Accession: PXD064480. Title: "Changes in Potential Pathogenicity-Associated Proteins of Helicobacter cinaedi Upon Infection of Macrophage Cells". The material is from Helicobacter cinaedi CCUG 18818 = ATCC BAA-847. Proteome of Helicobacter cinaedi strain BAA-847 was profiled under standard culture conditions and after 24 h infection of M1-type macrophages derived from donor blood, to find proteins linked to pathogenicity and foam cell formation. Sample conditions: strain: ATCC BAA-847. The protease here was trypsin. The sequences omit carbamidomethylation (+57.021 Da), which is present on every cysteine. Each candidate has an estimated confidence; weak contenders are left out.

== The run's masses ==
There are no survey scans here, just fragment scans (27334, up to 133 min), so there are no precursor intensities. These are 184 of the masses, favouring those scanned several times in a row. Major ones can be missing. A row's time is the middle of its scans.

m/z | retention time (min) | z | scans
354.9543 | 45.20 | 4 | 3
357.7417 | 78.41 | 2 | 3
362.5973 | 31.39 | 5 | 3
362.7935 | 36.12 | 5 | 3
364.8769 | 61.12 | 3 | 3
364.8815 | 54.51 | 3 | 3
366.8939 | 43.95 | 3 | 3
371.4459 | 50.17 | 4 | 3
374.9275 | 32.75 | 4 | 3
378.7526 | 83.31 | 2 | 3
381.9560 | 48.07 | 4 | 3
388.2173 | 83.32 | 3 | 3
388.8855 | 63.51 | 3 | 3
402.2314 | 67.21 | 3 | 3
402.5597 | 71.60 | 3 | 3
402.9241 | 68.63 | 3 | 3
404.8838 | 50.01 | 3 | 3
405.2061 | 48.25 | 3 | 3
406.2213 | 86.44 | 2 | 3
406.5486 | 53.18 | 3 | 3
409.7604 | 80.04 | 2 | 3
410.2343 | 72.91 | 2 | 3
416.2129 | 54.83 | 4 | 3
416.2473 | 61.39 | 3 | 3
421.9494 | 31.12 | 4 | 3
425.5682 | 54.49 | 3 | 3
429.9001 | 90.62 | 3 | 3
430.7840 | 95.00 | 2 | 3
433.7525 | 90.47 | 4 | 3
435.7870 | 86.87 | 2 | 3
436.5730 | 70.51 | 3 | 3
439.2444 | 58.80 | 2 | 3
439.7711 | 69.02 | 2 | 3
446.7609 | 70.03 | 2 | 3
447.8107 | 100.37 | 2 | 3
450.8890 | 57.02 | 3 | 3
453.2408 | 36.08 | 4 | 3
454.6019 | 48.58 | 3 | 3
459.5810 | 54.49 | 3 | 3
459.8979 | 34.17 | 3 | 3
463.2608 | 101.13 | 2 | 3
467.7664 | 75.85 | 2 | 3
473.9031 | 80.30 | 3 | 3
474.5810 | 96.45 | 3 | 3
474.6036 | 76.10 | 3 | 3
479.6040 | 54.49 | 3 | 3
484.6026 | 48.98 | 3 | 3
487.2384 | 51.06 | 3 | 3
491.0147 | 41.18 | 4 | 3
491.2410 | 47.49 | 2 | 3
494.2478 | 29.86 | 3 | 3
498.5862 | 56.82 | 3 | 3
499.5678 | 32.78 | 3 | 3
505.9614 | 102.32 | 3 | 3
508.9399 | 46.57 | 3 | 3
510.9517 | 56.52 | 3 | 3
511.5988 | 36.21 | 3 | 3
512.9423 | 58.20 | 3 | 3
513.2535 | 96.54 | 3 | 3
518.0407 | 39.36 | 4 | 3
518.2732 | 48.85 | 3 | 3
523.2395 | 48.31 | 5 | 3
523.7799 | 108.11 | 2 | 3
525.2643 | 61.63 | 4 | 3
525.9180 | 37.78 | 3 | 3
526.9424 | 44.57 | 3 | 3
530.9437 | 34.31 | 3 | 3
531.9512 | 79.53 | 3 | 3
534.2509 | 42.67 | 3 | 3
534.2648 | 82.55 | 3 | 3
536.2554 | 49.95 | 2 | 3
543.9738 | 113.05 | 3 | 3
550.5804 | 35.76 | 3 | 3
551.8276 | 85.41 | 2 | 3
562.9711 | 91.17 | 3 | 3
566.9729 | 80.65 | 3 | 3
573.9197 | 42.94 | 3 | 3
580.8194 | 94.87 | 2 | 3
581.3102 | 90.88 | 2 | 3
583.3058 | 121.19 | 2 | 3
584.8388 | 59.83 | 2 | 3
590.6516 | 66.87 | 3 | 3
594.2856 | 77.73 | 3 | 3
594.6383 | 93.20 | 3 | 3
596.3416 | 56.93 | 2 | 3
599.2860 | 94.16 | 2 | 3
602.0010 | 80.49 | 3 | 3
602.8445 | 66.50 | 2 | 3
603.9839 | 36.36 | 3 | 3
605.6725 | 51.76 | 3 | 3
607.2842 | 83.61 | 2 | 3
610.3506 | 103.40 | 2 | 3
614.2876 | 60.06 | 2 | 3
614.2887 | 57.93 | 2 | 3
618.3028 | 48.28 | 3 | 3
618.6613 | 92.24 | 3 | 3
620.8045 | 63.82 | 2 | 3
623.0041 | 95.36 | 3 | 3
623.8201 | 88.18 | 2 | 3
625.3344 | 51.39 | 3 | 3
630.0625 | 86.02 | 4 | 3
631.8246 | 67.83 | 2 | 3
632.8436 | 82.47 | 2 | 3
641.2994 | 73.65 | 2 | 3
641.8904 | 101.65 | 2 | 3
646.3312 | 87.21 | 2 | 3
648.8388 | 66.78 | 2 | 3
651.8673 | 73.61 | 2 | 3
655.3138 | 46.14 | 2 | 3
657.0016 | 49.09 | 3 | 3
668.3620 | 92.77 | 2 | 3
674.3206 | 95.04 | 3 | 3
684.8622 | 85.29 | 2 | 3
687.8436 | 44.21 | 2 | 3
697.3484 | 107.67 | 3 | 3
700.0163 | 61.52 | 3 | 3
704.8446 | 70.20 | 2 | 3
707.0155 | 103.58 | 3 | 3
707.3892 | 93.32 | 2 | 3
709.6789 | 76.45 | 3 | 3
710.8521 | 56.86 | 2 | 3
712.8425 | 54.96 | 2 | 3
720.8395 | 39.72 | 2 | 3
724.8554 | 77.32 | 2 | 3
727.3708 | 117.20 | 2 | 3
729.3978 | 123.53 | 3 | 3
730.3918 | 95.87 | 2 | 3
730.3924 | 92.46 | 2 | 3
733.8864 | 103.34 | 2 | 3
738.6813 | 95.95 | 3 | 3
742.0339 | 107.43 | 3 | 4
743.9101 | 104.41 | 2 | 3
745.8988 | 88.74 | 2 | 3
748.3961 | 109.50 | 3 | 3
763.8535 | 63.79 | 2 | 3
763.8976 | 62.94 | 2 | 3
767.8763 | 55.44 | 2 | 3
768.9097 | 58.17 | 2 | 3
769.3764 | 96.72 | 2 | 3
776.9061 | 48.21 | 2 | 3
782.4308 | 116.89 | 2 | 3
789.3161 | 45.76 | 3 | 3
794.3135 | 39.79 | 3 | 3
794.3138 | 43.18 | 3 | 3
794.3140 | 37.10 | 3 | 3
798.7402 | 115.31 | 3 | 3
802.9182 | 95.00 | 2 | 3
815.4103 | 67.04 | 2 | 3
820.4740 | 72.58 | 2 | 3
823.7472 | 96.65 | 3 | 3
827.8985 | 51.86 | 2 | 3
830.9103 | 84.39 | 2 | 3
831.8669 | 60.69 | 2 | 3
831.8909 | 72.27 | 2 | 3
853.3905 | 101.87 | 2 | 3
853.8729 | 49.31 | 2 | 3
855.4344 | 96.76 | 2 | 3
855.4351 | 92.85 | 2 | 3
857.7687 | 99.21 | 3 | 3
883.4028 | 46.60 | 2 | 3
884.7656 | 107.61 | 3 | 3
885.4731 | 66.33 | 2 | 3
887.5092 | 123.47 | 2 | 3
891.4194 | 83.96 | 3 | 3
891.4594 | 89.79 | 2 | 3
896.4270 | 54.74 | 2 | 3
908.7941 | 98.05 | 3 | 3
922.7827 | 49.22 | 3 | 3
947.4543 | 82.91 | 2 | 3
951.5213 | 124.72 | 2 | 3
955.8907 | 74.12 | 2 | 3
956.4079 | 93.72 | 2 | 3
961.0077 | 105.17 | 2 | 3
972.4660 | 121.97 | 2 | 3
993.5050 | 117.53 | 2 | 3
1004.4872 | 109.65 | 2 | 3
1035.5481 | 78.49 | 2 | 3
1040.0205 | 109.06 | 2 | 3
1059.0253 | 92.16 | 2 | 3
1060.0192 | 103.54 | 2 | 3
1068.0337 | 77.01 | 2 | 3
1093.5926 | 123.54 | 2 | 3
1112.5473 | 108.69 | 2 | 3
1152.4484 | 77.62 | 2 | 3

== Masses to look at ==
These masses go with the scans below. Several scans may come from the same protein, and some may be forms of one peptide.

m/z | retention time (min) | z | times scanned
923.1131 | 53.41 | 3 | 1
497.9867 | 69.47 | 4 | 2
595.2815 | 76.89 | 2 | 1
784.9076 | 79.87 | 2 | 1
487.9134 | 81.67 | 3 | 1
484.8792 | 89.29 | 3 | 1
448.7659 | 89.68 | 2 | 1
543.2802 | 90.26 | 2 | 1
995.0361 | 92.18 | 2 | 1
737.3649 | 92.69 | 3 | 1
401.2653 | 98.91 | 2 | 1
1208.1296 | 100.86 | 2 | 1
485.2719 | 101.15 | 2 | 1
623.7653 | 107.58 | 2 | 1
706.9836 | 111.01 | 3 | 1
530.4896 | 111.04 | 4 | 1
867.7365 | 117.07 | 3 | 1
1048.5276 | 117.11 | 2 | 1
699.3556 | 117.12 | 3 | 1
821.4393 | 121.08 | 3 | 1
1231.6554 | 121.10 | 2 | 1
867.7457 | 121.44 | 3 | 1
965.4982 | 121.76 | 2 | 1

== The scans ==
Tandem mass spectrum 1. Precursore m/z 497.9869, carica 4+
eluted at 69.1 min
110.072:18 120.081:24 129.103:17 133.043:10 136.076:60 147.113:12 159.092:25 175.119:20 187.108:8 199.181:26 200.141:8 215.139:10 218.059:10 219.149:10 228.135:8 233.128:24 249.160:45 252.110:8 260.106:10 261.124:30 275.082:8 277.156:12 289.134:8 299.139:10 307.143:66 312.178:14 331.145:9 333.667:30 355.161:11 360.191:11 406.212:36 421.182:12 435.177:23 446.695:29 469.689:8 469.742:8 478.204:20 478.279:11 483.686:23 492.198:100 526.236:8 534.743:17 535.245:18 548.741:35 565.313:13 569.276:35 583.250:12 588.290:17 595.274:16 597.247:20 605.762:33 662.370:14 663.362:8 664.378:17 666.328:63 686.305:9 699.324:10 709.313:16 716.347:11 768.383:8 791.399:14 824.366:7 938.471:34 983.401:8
Peptide call: none found

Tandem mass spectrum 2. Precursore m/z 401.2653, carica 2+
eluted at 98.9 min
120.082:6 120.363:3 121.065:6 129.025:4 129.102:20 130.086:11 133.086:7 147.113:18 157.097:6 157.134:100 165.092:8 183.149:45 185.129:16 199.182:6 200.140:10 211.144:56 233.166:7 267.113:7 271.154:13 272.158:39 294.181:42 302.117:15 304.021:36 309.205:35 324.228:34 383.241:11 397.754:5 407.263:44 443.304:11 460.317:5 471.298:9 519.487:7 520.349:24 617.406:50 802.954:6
Peptide call: ALPLLFK (confidence 0.99)
Protein: protein-glutamate O-methyltransferase (cheR, A0AAI8QHC2)
Annotated peaks: y1 +K 147.113; y2 +F 294.181; y3 +L 407.263; y4 +L 520.349; y5 +P 617.406; y5^2+ 309.205; b2 +AL 185.129; y1-H2O 129.102; y1-NH3 130.086; a2 157.134; int. LP-CO 183.149; int. LP 211.144; int. LPL 324.228; int. PLLF 471.298; immonium F 120.082

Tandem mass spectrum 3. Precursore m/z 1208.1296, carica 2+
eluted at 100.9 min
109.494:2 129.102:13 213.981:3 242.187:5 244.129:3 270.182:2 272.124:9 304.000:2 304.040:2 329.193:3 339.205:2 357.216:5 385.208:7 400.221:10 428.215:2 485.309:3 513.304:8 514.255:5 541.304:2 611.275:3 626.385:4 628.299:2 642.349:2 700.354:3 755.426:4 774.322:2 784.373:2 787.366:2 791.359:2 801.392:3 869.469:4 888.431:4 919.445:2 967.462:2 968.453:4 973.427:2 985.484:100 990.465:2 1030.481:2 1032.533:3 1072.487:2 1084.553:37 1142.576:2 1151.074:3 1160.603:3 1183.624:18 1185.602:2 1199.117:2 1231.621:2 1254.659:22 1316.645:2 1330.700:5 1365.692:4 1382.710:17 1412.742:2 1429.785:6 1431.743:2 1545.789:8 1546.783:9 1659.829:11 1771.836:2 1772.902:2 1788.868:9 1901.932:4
Peptide call: no confident match

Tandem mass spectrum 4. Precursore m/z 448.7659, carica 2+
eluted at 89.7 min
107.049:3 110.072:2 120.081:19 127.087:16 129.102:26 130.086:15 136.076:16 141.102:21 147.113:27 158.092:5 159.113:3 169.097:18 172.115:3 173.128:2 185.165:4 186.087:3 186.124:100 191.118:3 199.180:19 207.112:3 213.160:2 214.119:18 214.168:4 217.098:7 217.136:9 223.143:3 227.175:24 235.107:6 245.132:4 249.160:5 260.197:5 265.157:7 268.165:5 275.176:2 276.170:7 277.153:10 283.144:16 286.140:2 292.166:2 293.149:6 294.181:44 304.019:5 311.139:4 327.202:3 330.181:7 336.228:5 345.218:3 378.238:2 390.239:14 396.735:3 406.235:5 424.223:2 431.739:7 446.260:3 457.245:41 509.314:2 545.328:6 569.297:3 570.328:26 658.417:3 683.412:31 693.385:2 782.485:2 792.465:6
Peptide call: NVLIYFK (confidence 0.99)
Protein: protein-glutamate O-methyltransferase (cheR, A0AAI8QHC2)
Annotated peaks: y1 +K 147.113; y2 +F 294.181; y3 +Y 457.245; y4 +I 570.328; y5 +L 683.412; y6 +V 782.485; b2 +NV 214.119; b3 +L 327.202; y1-H2O 129.102; y1-NH3 130.086; y2-H2O 276.170; y2-NH3 277.153; a2 186.124; int. VL-CO 185.165; int. LI-CO 199.180; int. VL 213.160; int. LI 227.175; int. YF-CO 283.144; int. YF 311.139; int. LIY 390.239; int. IYF 424.223; immonium F 120.081; immonium Y 136.076

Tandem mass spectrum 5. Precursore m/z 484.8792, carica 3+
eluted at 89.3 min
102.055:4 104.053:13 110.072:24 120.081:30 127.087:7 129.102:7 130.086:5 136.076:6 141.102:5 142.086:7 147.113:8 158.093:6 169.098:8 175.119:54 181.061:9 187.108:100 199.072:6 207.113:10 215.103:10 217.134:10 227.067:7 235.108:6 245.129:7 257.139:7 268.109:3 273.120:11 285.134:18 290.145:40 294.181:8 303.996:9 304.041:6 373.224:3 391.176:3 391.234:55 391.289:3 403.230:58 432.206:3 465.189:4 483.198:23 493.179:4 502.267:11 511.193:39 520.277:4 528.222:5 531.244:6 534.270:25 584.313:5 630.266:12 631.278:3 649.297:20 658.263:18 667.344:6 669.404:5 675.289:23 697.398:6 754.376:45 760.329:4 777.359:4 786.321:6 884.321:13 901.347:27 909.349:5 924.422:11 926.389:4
Peptide call: EDFHFQDMIDR (confidence 0.99)
Protein: protein-glutamate O-methyltransferase (cheR, A0AAI8QHC2)
Annotated peaks: y1 +R 175.119; y2 +D 290.145; y3 +I 403.230; y4 +M 534.270; y5 +D 649.297; y6 +Q 777.359; y7 +F 924.422; y8^2+ +H 531.244; y1-NH3 158.093; y2-NH3 273.120; y6-NH3 760.329; b2-H2O 227.067; b4-H2O 511.193; b5-H2O 658.263; b6-H2O 786.321; b7-H2O 901.347; a1 102.055; int. FH-CO 257.139; int. FH 285.134; int. HFQD 528.222; immonium M 104.053; immonium H 110.072; immonium F 120.081
Likely also present: DVSFEPFK (2+), giving y1 147.113; b2 215.103; y2 294.181; y3 391.234; y4 520.277; y5 667.344; y6 754.376

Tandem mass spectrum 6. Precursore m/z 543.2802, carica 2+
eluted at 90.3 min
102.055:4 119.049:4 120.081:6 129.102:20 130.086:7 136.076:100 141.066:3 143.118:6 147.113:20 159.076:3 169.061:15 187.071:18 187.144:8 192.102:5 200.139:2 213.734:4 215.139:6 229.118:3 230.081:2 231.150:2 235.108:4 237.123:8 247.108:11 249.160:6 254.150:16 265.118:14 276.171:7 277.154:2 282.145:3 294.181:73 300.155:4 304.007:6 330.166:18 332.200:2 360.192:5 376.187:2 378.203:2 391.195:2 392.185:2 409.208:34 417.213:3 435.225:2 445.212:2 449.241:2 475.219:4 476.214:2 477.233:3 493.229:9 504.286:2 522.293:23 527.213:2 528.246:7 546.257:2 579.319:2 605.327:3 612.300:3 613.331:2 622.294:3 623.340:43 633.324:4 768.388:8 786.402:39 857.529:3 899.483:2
Peptide call: EGIYTIDFK (confidence 0.99)
Protein: protein-glutamate O-methyltransferase (cheR, A0AAI8QHC2)
Annotated peaks: y1 +K 147.113; y2 +F 294.181; y3 +D 409.208; y4 +I 522.293; y5 +T 623.340; y6 +Y 786.402; y7 +I 899.483; b2 +EG 187.071; b3 +I 300.155; y1-H2O 129.102; y1-NH3 130.086; y2-H2O 276.171; y2-NH3 277.154; y3-H2O 391.195; y3-NH3 392.185; y4-H2O 504.286; y5-H2O 605.327; y6-H2O 768.388; b2-H2O 169.061; b3-H2O 282.145; b4-H2O 445.212; b5-H2O 546.257; a1 102.055; a2 159.076; int. TI-CO 187.144; int. TI 215.139; int. ID 229.118; int. YT-CO 237.123; int. YT-H2O 247.108; int. YT 265.118; int. TID 330.166; int. IYT-H2O 360.192; int. IDF 376.187; int. IYT 378.203; int. GIYT 435.225; int. TIDF 477.233; int. YTID 493.229; immonium F 120.081; immonium Y 136.076

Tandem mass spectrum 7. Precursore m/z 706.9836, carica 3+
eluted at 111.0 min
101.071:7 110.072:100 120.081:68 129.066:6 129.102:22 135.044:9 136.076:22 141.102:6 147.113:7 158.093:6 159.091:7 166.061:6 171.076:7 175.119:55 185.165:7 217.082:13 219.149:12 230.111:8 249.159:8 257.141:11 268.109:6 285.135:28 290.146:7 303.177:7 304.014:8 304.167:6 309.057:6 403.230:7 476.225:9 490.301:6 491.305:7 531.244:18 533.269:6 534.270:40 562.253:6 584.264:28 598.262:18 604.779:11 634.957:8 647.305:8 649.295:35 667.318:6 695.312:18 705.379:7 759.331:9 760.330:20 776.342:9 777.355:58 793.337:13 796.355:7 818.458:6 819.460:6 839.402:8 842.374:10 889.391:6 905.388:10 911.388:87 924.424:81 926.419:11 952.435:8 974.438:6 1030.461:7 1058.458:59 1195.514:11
Relative to scan 5, the neutral mass is about 666.31 Da heavier. Recurring here: that scan's y1, y2, y3, y4, y5, y6, y7 and y8^2+.
Peptide call: TDFFREDFHFQDMIDR (confidence 0.99)
Protein: protein-glutamate O-methyltransferase (cheR, A0AAI8QHC2)
Annotated peaks: y1 +R 175.119; y2 +D 290.146; y3 +I 403.230; y4 +M 534.270; y5 +D 649.295; y6 +Q 777.355; y7 +F 924.424; y8^2+ +H 531.244; y9^2+ +F 604.779; y14^3+ 634.957; b2 +TD 217.082; b5 +FFR 667.318; b6 +E 796.355; b7 +D 911.388; b8 +F 1058.458; b9 +H 1195.514; b9^2+ 598.262; b12^2+ +FQD 793.337; y1-NH3 158.093; y6-NH3 760.330; a8 1030.461; int. FH-CO 257.141; int. FH 285.135; immonium Q 101.071; immonium H 110.072; immonium F 120.081

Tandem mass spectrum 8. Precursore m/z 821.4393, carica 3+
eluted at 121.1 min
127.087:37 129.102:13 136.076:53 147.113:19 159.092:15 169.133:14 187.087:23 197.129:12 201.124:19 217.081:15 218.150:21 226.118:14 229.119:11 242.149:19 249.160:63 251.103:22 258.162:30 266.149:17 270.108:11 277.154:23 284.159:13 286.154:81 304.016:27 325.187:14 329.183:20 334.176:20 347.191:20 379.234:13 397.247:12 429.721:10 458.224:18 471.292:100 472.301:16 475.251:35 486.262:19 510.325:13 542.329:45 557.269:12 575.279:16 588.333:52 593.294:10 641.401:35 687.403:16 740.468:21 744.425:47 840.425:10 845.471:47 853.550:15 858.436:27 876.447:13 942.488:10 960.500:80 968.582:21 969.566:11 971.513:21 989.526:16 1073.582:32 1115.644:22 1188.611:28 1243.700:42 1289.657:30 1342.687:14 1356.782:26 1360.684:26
Peptide call: LYGASTPVSIIATDIDTGVLQEAK (confidence 0.99)
Protein: protein-glutamate O-methyltransferase (cheR, A0AAI8QHC2)
Annotated peaks: y1 +K 147.113; y2 +A 218.150; y3 +E 347.191; y4 +Q 475.251; y5 +L 588.333; y6 +V 687.403; y7 +G 744.425; y8 +T 845.471; y9 +D 960.500; y10 +I 1073.582; y11 +D 1188.611; y12 +T 1289.657; y13 +A 1360.684; b2 +LY 277.154; b3 +G 334.176; b6 +AST 593.294; b9 +PVS 876.447; b10 +I 989.526; y1-H2O 129.102; y2-NH3 201.124; y3-H2O 329.183; y4-NH3 458.224; y5-NH3^2+ 286.154; y9-H2O 942.488; y13-H2O 1342.687; b6-H2O 575.279; b9-H2O 858.436; b10-H2O 971.513; a2 249.160; int. PV-CO 169.133; int. PV 197.129; int. TD 217.081; int. DI 229.119; int. LQ 242.149; int. PVS-H2O 266.149; int. PVS 284.159; int. PVSI 397.247; int. PVSII 510.325; immonium Y 136.076
Likely also present: VWLGAFDLVVAPQVK (2+), giving y4 471.292; y5 542.329; y6 641.401; y7 740.468; y8 853.550; y9 968.582; y10 1115.644; y12 1243.700; y13 1356.782

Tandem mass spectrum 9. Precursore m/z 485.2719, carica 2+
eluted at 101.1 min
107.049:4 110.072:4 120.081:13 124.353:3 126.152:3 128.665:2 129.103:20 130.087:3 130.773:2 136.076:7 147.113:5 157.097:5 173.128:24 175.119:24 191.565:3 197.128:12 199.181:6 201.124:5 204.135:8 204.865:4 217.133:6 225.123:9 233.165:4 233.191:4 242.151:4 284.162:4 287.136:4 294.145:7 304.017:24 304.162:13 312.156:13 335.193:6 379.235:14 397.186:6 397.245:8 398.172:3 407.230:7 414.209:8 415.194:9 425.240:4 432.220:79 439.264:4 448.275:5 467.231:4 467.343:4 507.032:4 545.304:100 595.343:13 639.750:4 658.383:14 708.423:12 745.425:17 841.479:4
Peptide call: [Gln->pyro-Glu]-QLSLIQER (confidence 0.99)
Protein: protein-glutamate O-methyltransferase (cheR, A0AAI8QHC2)
Annotated peaks: y1 +R 175.119; y2 +E 304.162; y3 +Q 432.220; y4 +I 545.304; y5 +L 658.383; y6 +S 745.425; b2 +[Gln->pyro-Glu]-QL 225.123; b3 +S 312.156; b4 +L 425.240; y2-NH3 287.136; y3-H2O 414.209; y3-NH3 415.194; y7-NH3 841.479; b3-H2O 294.145; b4-H2O 407.230; a2 197.128; a3 284.162; a4 397.245; int. LS-CO 173.128; int. LS 201.124; int. IQ 242.151

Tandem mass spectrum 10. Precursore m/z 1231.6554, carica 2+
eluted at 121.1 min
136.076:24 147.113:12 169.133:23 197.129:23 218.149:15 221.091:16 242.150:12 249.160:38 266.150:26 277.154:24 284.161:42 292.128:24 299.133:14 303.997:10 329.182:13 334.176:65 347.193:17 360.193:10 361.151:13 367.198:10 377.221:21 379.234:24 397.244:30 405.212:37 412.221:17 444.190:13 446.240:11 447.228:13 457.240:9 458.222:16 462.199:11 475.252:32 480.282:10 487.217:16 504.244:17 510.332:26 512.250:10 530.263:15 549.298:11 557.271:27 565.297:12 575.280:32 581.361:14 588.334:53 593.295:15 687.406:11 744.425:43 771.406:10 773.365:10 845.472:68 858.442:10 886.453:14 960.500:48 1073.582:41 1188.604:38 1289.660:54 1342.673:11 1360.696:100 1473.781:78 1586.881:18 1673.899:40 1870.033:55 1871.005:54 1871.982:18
Same neutral mass as scan 8, at another charge and at about the same time. Recurring here: that scan's y6, y7, y8, y9, y10, y11, y12 and y13.
Peptide call: LYGASTPVSIIATDIDTGVLQEAK (confidence 0.99)
Protein: protein-glutamate O-methyltransferase (cheR, A0AAI8QHC2)
Annotated peaks: y1 +K 147.113; y2 +A 218.149; y3 +E 347.193; y4 +Q 475.252; y5 +L 588.334; y6 +V 687.406; y7 +G 744.425; y8 +T 845.472; y9 +D 960.500; y10 +I 1073.582; y11 +D 1188.604; y12 +T 1289.660; y13 +A 1360.696; y14 +I 1473.781; y15 +I 1586.881; y16 +S 1673.899; y18 +PV 1870.033; b2 +LY 277.154; b3 +G 334.176; b4 +A 405.212; b6 +ST 593.295; y3-H2O 329.182; y4-H2O 457.240; y4-NH3 458.222; y13-H2O 1342.673; b6-H2O 575.280; b8-H2O 771.406; b9-H2O 858.442; a2 249.160; a4 377.221; a6 565.297; int. PV-CO 169.133; int. PV 197.129; int. YG 221.091; int. LQ 242.150; int. PVS-H2O 266.150; int. PVS 284.161; int. YGA 292.128; int. PVSI 397.244; int. PVSII 510.332; immonium Y 136.076

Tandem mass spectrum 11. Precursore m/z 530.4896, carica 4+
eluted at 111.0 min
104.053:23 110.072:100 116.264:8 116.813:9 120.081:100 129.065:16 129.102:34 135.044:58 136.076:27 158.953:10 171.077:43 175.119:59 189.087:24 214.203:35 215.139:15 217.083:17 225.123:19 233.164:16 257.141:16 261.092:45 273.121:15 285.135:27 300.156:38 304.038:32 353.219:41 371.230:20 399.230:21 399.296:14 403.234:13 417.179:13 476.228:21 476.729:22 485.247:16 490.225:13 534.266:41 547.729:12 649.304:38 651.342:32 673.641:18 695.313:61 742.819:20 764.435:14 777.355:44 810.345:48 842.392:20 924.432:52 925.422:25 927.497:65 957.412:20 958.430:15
Same neutral mass as scan 7, in a different charge state and at about the same time. Shared peaks include that scan's b2, y1, y3, y4, y5, y6 and y7.
Peptide call: TDFFREDFHFQDMIDR (confidence 0.90)
Protein: protein-glutamate O-methyltransferase (cheR, A0AAI8QHC2)
Annotated peaks: y1 +R 175.119; y3 +ID 403.234; y4 +M 534.266; y5 +D 649.304; y6 +Q 777.355; y7 +F 924.432; b2 +TD 217.083; y2-NH3 273.121; a2 189.087; immonium M 104.053; immonium H 110.072; immonium F 120.081

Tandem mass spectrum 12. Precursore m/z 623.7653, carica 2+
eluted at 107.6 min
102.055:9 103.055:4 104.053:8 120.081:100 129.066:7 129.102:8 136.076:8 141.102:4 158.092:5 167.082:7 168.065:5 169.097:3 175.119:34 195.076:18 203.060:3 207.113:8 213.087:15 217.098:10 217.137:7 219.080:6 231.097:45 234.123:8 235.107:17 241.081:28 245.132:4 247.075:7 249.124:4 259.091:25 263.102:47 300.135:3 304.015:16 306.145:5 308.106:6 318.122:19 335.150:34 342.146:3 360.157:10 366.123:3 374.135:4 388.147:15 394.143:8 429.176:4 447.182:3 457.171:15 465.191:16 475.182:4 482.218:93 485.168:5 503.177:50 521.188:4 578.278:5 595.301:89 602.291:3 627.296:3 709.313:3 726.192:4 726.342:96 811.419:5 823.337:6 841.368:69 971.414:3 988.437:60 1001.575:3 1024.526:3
Peptide call: EEFDMLFCR (confidence 0.99)
Protein: protein-glutamate O-methyltransferase (cheR, A0AAI8QHC2)
Annotated peaks: y1 +R 175.119; y2 +C 335.150; y3 +F 482.218; y4 +L 595.301; y5 +M 726.342; y6 +D 841.368; y7 +F 988.437; b2 +EE 259.091; b4 +FD 521.188; y1-NH3 158.092; y2-NH3 318.122; y3-NH3 465.191; y4-NH3 578.278; y5-NH3 709.313; y7-NH3 971.414; b2-H2O 241.081; b3-H2O 388.147; b4-H2O 503.177; a1 102.055; a2 231.097; int. ML-CO 217.137; int. DM-CO 219.080; int. FD-CO 235.107; int. ML 245.132; int. DM 247.075; int. FD 263.102; int. FC 308.106; int. DML 360.157; int. FDM 394.143; immonium M 104.053; immonium F 120.081

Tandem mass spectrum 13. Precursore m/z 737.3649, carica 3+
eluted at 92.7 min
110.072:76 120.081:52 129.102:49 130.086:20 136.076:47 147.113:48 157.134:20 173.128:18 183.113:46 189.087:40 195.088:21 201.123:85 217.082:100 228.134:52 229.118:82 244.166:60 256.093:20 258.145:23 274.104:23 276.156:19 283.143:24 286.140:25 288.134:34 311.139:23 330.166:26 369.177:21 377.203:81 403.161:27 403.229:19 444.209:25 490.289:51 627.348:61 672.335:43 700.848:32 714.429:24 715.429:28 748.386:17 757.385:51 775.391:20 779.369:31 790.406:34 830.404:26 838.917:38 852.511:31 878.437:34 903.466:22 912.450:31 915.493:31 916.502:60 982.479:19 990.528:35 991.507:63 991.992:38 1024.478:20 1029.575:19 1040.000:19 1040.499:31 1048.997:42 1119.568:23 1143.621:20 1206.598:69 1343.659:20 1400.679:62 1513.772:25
Peptide call: IDGTFYLGHSESLYHLTEK (confidence 0.99)
Protein: protein-glutamate O-methyltransferase (cheR, A0AAI8QHC2)
Annotated peaks: y1 +K 147.113; y2 +E 276.156; y3 +T 377.203; y4 +L 490.289; y5 +H 627.348; y6 +Y 790.406; y8 +SL 990.528; y9 +E 1119.568; y10 +S 1206.598; y11 +H 1343.659; y11^2+ 672.335; y12 +G 1400.679; y12^2+ 700.848; y13 +L 1513.772; y13^2+ 757.385; y14^2+ +Y 838.917; y15^2+ +F 912.450; y18^2+ +DGT 1048.997; b2 +ID 229.118; b3 +G 286.140; y1-H2O 129.102; y1-NH3 130.086; y13-H2O^2+ 748.386; y14-NH3^2+ 830.404; y17-H2O^2+ 982.479; y18-H2O^2+ 1040.000; y18-NH3^2+ 1040.499; b4-H2O 369.177; a2 201.123; a3 258.145; int. SE-CO 189.087; int. GH 195.088; int. SE 217.082; int. DGT-H2O 256.093; int. DGT 274.104; int. FY-CO 283.143; int. FY 311.139; int. ESL 330.166; immonium H 110.072; immonium F 120.081; immonium Y 136.076

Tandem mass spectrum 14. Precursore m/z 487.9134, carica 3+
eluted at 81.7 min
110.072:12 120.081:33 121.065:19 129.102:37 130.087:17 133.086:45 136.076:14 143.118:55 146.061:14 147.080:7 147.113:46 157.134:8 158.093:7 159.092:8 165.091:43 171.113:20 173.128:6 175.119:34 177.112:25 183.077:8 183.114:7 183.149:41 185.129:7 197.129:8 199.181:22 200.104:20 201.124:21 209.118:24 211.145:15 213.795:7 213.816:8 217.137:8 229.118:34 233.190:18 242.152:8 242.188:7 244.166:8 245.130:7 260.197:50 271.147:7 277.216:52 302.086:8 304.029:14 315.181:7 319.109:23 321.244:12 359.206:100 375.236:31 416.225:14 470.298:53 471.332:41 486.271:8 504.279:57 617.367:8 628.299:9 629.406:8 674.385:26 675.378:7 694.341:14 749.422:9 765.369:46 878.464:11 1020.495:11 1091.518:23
Peptide call: unidentified

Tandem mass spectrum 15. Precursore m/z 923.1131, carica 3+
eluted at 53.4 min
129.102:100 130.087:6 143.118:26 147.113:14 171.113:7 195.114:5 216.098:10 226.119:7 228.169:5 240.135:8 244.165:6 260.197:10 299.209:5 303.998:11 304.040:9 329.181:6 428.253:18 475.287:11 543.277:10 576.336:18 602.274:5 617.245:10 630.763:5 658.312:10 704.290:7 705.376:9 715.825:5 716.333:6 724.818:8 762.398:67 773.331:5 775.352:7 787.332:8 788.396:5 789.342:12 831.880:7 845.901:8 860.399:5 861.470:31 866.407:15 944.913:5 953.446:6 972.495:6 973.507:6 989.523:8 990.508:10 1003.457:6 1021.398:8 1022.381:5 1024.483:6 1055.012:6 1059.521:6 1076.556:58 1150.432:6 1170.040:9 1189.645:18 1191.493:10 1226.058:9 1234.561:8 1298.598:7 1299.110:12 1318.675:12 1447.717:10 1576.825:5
Peptide call: no confident match

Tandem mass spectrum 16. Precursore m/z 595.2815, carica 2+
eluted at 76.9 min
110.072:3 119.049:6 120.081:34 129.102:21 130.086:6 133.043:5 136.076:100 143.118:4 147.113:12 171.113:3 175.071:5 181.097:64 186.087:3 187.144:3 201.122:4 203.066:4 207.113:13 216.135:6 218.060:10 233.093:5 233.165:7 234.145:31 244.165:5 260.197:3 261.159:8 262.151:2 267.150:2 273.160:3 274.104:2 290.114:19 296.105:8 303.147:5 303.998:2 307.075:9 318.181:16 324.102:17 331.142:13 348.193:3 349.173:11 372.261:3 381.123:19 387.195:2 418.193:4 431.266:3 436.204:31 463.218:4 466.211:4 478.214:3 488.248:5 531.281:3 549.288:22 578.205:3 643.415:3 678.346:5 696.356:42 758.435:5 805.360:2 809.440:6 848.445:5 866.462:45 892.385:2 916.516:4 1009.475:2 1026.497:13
Peptide call: YCGIFLSDSK (confidence 0.99)
Protein: protein-glutamate O-methyltransferase (cheR, A0AAI8QHC2)
Annotated peaks: y1 +K 147.113; y2 +S 234.145; y3 +D 349.173; y4 +S 436.204; y5 +L 549.288; y6 +F 696.356; y7 +I 809.440; y8 +G 866.462; y9 +C 1026.497; b2 +YC 324.102; b3 +G 381.123; y1-H2O 129.102; y1-NH3 130.086; y2-H2O 216.135; y4-H2O 418.193; y5-H2O 531.281; y6-H2O 678.346; y8-H2O 848.445; y9-NH3 1009.475; a2 296.105; int. GI-CO 143.118; int. GI 171.113; int. SD-CO 175.071; int. LS 201.122; int. SD 203.066; int. CG 218.060; int. IF-CO 233.165; int. IF 261.159; int. GIF 318.181; int. CGI 331.142; int. FLS 348.193; int. GIFL 431.266; int. FLSD 463.218; int. CGIF 478.214; immonium F 120.081; immonium C(cam) 133.043; immonium Y 136.076

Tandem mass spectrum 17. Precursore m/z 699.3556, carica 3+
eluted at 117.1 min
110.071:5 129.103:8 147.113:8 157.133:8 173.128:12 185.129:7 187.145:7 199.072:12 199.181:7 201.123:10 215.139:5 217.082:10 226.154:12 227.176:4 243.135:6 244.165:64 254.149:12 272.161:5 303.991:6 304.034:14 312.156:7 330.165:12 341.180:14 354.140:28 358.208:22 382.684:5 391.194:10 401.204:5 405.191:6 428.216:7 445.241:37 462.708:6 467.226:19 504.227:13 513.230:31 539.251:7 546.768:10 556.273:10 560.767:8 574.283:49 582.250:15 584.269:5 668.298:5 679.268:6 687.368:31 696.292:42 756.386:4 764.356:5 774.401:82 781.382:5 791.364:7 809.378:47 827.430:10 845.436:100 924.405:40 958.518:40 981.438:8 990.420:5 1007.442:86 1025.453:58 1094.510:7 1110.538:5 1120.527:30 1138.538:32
Peptide call: DTHIDNIDTLLASIESNPK (confidence 0.99)
Protein: protein-glutamate O-methyltransferase (cheR, A0AAI8QHC2)
Annotated peaks: y1 +K 147.113; y2 +P 244.165; y3 +N 358.208; y4 +S 445.241; y5 +E 574.283; y6 +I 687.368; y7 +S 774.401; y8 +A 845.436; y9 +L 958.518; b2 +DT 217.082; b3 +H 354.140; b4 +I 467.226; b5 +D 582.250; b6 +N 696.292; b7 +I 809.378; b7^2+ 405.191; b8 +D 924.405; b8^2+ 462.708; b9 +T 1025.453; b9^2+ 513.230; b10 +L 1138.538; y1-H2O 129.103; y2-H2O 226.154; y3-NH3 341.180; y4-NH3 428.216; y5-H2O 556.273; y7-H2O 756.386; y8-H2O 827.430; b2-H2O 199.072; b6-NH3 679.268; b7-H2O 791.364; b9-H2O 1007.442; b9-H2O^2+ 504.227; b10-H2O 1120.527; b10-H2O^2+ 560.767; a6 668.298; a7 781.382; a10 1110.538; int. LA-CO 157.133; int. SI-CO 173.128; int. LA 185.129; int. TL-CO 187.145; int. LL-CO 199.181; int. SI 201.123; int. TL 215.139; int. LL 227.176; int. IE 243.135; int. LAS-H2O 254.149; int. LAS 272.161; int. IDT-H2O 312.156; int. IDT 330.165; int. ASIE 401.204; immonium H 110.071

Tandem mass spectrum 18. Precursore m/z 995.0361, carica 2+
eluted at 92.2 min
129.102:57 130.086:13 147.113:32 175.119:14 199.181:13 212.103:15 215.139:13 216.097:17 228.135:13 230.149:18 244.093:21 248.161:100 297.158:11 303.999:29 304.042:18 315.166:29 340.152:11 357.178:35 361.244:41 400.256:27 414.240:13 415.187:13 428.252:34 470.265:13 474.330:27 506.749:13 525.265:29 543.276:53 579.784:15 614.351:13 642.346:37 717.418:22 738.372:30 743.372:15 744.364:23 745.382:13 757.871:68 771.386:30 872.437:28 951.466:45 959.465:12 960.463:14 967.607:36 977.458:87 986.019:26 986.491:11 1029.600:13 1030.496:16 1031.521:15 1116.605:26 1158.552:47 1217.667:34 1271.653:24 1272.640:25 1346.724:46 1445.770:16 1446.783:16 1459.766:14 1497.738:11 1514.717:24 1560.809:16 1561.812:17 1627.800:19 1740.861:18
Peptide call: no confident match

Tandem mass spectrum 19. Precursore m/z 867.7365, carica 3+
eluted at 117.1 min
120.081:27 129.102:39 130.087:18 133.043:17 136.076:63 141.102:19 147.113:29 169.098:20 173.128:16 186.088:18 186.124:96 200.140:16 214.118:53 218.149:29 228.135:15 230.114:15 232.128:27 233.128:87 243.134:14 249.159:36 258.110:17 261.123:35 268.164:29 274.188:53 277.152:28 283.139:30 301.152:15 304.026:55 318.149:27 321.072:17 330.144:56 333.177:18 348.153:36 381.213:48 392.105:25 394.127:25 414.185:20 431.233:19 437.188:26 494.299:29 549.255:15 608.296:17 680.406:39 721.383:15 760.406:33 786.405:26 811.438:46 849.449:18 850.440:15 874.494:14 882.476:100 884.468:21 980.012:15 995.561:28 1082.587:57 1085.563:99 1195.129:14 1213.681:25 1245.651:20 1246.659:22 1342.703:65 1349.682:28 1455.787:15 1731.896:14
Peptide call: IYCCASSTGQEPYSIAMSVLYAK at M+2 (confidence 0.99)
Protein: protein-glutamate O-methyltransferase (cheR, A0AAI8QHC2)
Annotated peaks: y1 +K 147.113; y2 +A 218.149; y3 +Y 381.213; y4 +L 494.299; y6 +SV 680.406; y7 +M 811.438; y8 +A 882.476; y9 +I 995.561; y10 +S 1082.587; y11 +Y 1245.651; y12 +P 1342.703; b2 +IY 277.152; b3 +C 437.188; y1-H2O 129.102; y1-NH3 130.087; y2-H2O 200.140; a2 249.159; int. MSV 318.149; int. PYS-H2O 330.144; int. PYS 348.153; int. CCA 392.105; int. MSVL 431.233; immonium C(cam) 133.043; immonium Y 136.076; y11 iso1 1246.659

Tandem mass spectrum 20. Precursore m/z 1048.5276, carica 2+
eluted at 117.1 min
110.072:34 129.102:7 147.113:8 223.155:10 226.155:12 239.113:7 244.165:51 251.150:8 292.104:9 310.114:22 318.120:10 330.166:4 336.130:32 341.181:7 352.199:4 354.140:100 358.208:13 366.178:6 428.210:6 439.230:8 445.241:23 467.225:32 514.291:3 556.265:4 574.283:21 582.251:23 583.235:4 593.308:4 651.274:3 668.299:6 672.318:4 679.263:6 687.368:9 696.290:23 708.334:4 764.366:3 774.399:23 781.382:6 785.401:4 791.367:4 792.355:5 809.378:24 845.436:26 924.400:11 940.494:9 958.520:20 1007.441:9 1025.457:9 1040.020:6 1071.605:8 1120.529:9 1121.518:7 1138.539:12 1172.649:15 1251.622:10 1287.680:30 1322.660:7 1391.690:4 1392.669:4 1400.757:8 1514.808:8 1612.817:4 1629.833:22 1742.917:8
The same neutral mass as scan 17, at another charge and at about the same time. The peaks in common include scan 17's y2, y3, y4, y5, y6, y7, y8 and y9.
Peptide call: DTHIDNIDTLLASIESNPK (confidence 0.99)
Protein: protein-glutamate O-methyltransferase (cheR, A0AAI8QHC2)
Annotated peaks: y1 +K 147.113; y2 +P 244.165; y3 +N 358.208; y4 +S 445.241; y5 +E 574.283; y6 +I 687.368; y7 +S 774.399; y8 +A 845.436; y9 +L 958.520; y10 +L 1071.605; y11 +T 1172.649; y12 +D 1287.680; y13 +I 1400.757; y14 +N 1514.808; y15 +D 1629.833; y16 +I 1742.917; y17^2+ +H 940.494; b3 +DTH 354.140; b4 +I 467.225; b5 +D 582.251; b6 +N 696.290; b7 +I 809.378; b8 +D 924.400; b9 +T 1025.457; b10 +L 1138.539; b11 +L 1251.622; b12 +A 1322.660; y1-H2O 129.102; y2-H2O 226.155; y3-NH3 341.181; y4-NH3 428.210; y15-NH3 1612.817; b3-H2O 336.130; b6-NH3 679.263; b7-H2O 791.367; b7-NH3 792.355; b9-H2O 1007.441; b10-H2O 1120.529; b10-NH3 1121.518; b13-H2O 1391.690; b13-NH3 1392.669; a4 439.230; a6 668.299; a7 781.382; parent-NH3^2+ 1040.020; int. HI-CO 223.155; int. TH 239.113; int. HI 251.150; int. IDT 330.166; int. THI 352.199; int. HID 366.178; immonium H 110.072

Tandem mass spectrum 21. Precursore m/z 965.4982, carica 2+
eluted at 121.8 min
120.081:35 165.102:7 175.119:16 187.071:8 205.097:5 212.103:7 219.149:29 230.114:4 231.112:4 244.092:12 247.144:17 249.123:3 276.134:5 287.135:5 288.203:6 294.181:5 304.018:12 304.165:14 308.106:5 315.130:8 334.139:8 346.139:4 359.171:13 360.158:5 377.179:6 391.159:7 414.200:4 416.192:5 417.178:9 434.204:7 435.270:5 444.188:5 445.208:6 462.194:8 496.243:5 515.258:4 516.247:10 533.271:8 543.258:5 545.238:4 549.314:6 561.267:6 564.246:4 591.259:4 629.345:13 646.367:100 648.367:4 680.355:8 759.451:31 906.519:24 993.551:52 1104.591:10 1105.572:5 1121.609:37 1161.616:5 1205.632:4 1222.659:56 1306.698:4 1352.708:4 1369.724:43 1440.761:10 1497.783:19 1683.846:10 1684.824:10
Peptide call: VFGEGAFTQSFLPNFIR (confidence 0.99)
Protein: Probable lipid II flippase MurJ (mviN, A0AAI8MNW0)
Annotated peaks: y1 +R 175.119; y2 +I 288.203; y3 +F 435.270; y4 +N 549.314; y5 +P 646.367; y6 +L 759.451; y7 +F 906.519; y8 +S 993.551; y9 +Q 1121.609; y10 +T 1222.659; y11 +F 1369.724; y12 +A 1440.761; y13 +G 1497.783; y15 +GE 1683.846; b2 +VF 247.144; b3 +G 304.165; b6 +EGA 561.267; y5-NH3 629.345; y9-NH3 1104.591; y10-NH3 1205.632; y11-NH3 1352.708; b6-H2O 543.258; a2 219.149; a6 533.271; int. GE 187.071; int. FG 205.097; int. PN 212.103; int. TQ 230.114; int. FT-H2O 231.112; int. GEG 244.092; int. FT 249.123; int. GAF 276.134; int. GEGA 315.130; int. FGE 334.139; int. PNF 359.171; int. FTQ 377.179; int. FGEG 391.159; immonium F 120.081

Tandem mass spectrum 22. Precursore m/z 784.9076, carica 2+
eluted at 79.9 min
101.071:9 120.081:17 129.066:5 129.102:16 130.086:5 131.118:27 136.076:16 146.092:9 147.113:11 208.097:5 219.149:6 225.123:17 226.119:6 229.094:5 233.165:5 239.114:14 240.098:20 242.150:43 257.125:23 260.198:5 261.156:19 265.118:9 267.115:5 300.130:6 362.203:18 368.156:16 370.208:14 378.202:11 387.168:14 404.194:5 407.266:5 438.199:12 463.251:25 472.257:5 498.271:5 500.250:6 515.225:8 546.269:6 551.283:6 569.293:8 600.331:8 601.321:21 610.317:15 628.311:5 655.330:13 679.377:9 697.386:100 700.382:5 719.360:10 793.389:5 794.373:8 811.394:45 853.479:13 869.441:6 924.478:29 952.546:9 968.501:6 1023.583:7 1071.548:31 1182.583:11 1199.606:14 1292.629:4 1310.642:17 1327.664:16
Peptide call: IQQQFINSFTTNK (confidence 0.99)
Protein: protein-glutamate O-methyltransferase (cheR, A0AAI8QHC2)
Annotated peaks: y1 +K 147.113; y2 +N 261.156; y3 +T 362.203; y4 +T 463.251; y5 +F 610.317; y7 +NS 811.394; y8 +I 924.478; y9 +F 1071.548; y10 +Q 1199.606; y11 +Q 1327.664; b2 +IQ 242.150; b3 +Q 370.208; b4 +Q 498.271; y1-H2O 129.102; y1-NH3 130.086; y7-H2O 793.389; y7-NH3 794.373; y10-NH3 1182.583; y11-NH3 1310.642; y11-H2O^2+ 655.330; y12-H2O^2+ 719.360; b2-NH3 225.123; b5-NH3 628.311; int. QQ 257.125; int. QQF 404.194; immonium Q 101.071; immonium F 120.081
Likely also present: VFNNAAVGVPPQDLK (2+), giving y2 260.198; b5 546.269; y5 600.331; y6 697.386; y8 853.479; y9 952.546; y10 1023.583

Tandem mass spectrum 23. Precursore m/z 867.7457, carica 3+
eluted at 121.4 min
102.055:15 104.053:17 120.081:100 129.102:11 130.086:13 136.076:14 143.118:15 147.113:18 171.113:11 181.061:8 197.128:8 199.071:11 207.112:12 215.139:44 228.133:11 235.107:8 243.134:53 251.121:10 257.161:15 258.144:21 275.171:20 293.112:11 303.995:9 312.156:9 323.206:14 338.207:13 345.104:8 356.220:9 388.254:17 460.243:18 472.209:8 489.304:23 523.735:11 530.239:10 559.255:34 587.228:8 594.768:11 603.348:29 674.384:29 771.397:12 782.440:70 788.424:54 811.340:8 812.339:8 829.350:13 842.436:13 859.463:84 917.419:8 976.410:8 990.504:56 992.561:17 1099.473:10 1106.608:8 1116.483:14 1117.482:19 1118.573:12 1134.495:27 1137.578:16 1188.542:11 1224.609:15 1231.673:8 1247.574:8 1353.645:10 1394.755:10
Peptide call: unassigned

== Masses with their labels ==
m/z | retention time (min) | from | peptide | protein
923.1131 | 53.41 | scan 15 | unknown | -
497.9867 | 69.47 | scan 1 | unknown | -
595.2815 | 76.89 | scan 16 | YCGIFLSDSK | cheR
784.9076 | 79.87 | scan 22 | IQQQFINSFTTNK | cheR
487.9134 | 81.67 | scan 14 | unknown | -
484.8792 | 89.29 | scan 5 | EDFHFQDMIDR | cheR
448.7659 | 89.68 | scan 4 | NVLIYFK | cheR
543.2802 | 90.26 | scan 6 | EGIYTIDFK | cheR
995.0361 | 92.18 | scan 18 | unknown | -
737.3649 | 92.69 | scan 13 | IDGTFYLGHSESLYHLTEK | cheR
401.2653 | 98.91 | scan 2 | ALPLLFK | cheR
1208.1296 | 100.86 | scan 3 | unknown | -
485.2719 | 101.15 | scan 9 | [Gln->pyro-Glu]-QLSLIQER | cheR
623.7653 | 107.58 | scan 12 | EEFDMLFCR | cheR
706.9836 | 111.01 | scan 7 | TDFFREDFHFQDMIDR | cheR
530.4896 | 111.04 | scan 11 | TDFFREDFHFQDMIDR | cheR
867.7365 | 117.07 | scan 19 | IYCCASSTGQEPYSIAMSVLYAK at M+2 | cheR
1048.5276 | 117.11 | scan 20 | DTHIDNIDTLLASIESNPK | cheR
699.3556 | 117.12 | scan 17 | DTHIDNIDTLLASIESNPK | cheR
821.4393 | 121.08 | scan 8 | LYGASTPVSIIATDIDTGVLQEAK | cheR
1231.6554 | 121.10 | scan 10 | LYGASTPVSIIATDIDTGVLQEAK | cheR
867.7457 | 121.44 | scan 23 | unknown | -
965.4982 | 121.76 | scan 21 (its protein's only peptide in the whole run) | VFGEGAFTQSFLPNFIR | mviN (rests on one peptide)

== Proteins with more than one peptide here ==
- Scans 2, 4, 5, 6, 7, 8, 9, 10, 11, 12, 13, 16, 17, 19, 20 and 22: 13 peptides of protein-glutamate O-methyltransferase (cheR, A0AAI8QHC2). These scans cover residues 8-15, 19-28, 42-96, 103-125, 127-159, 214-229 and 246-264 of its 278 residues.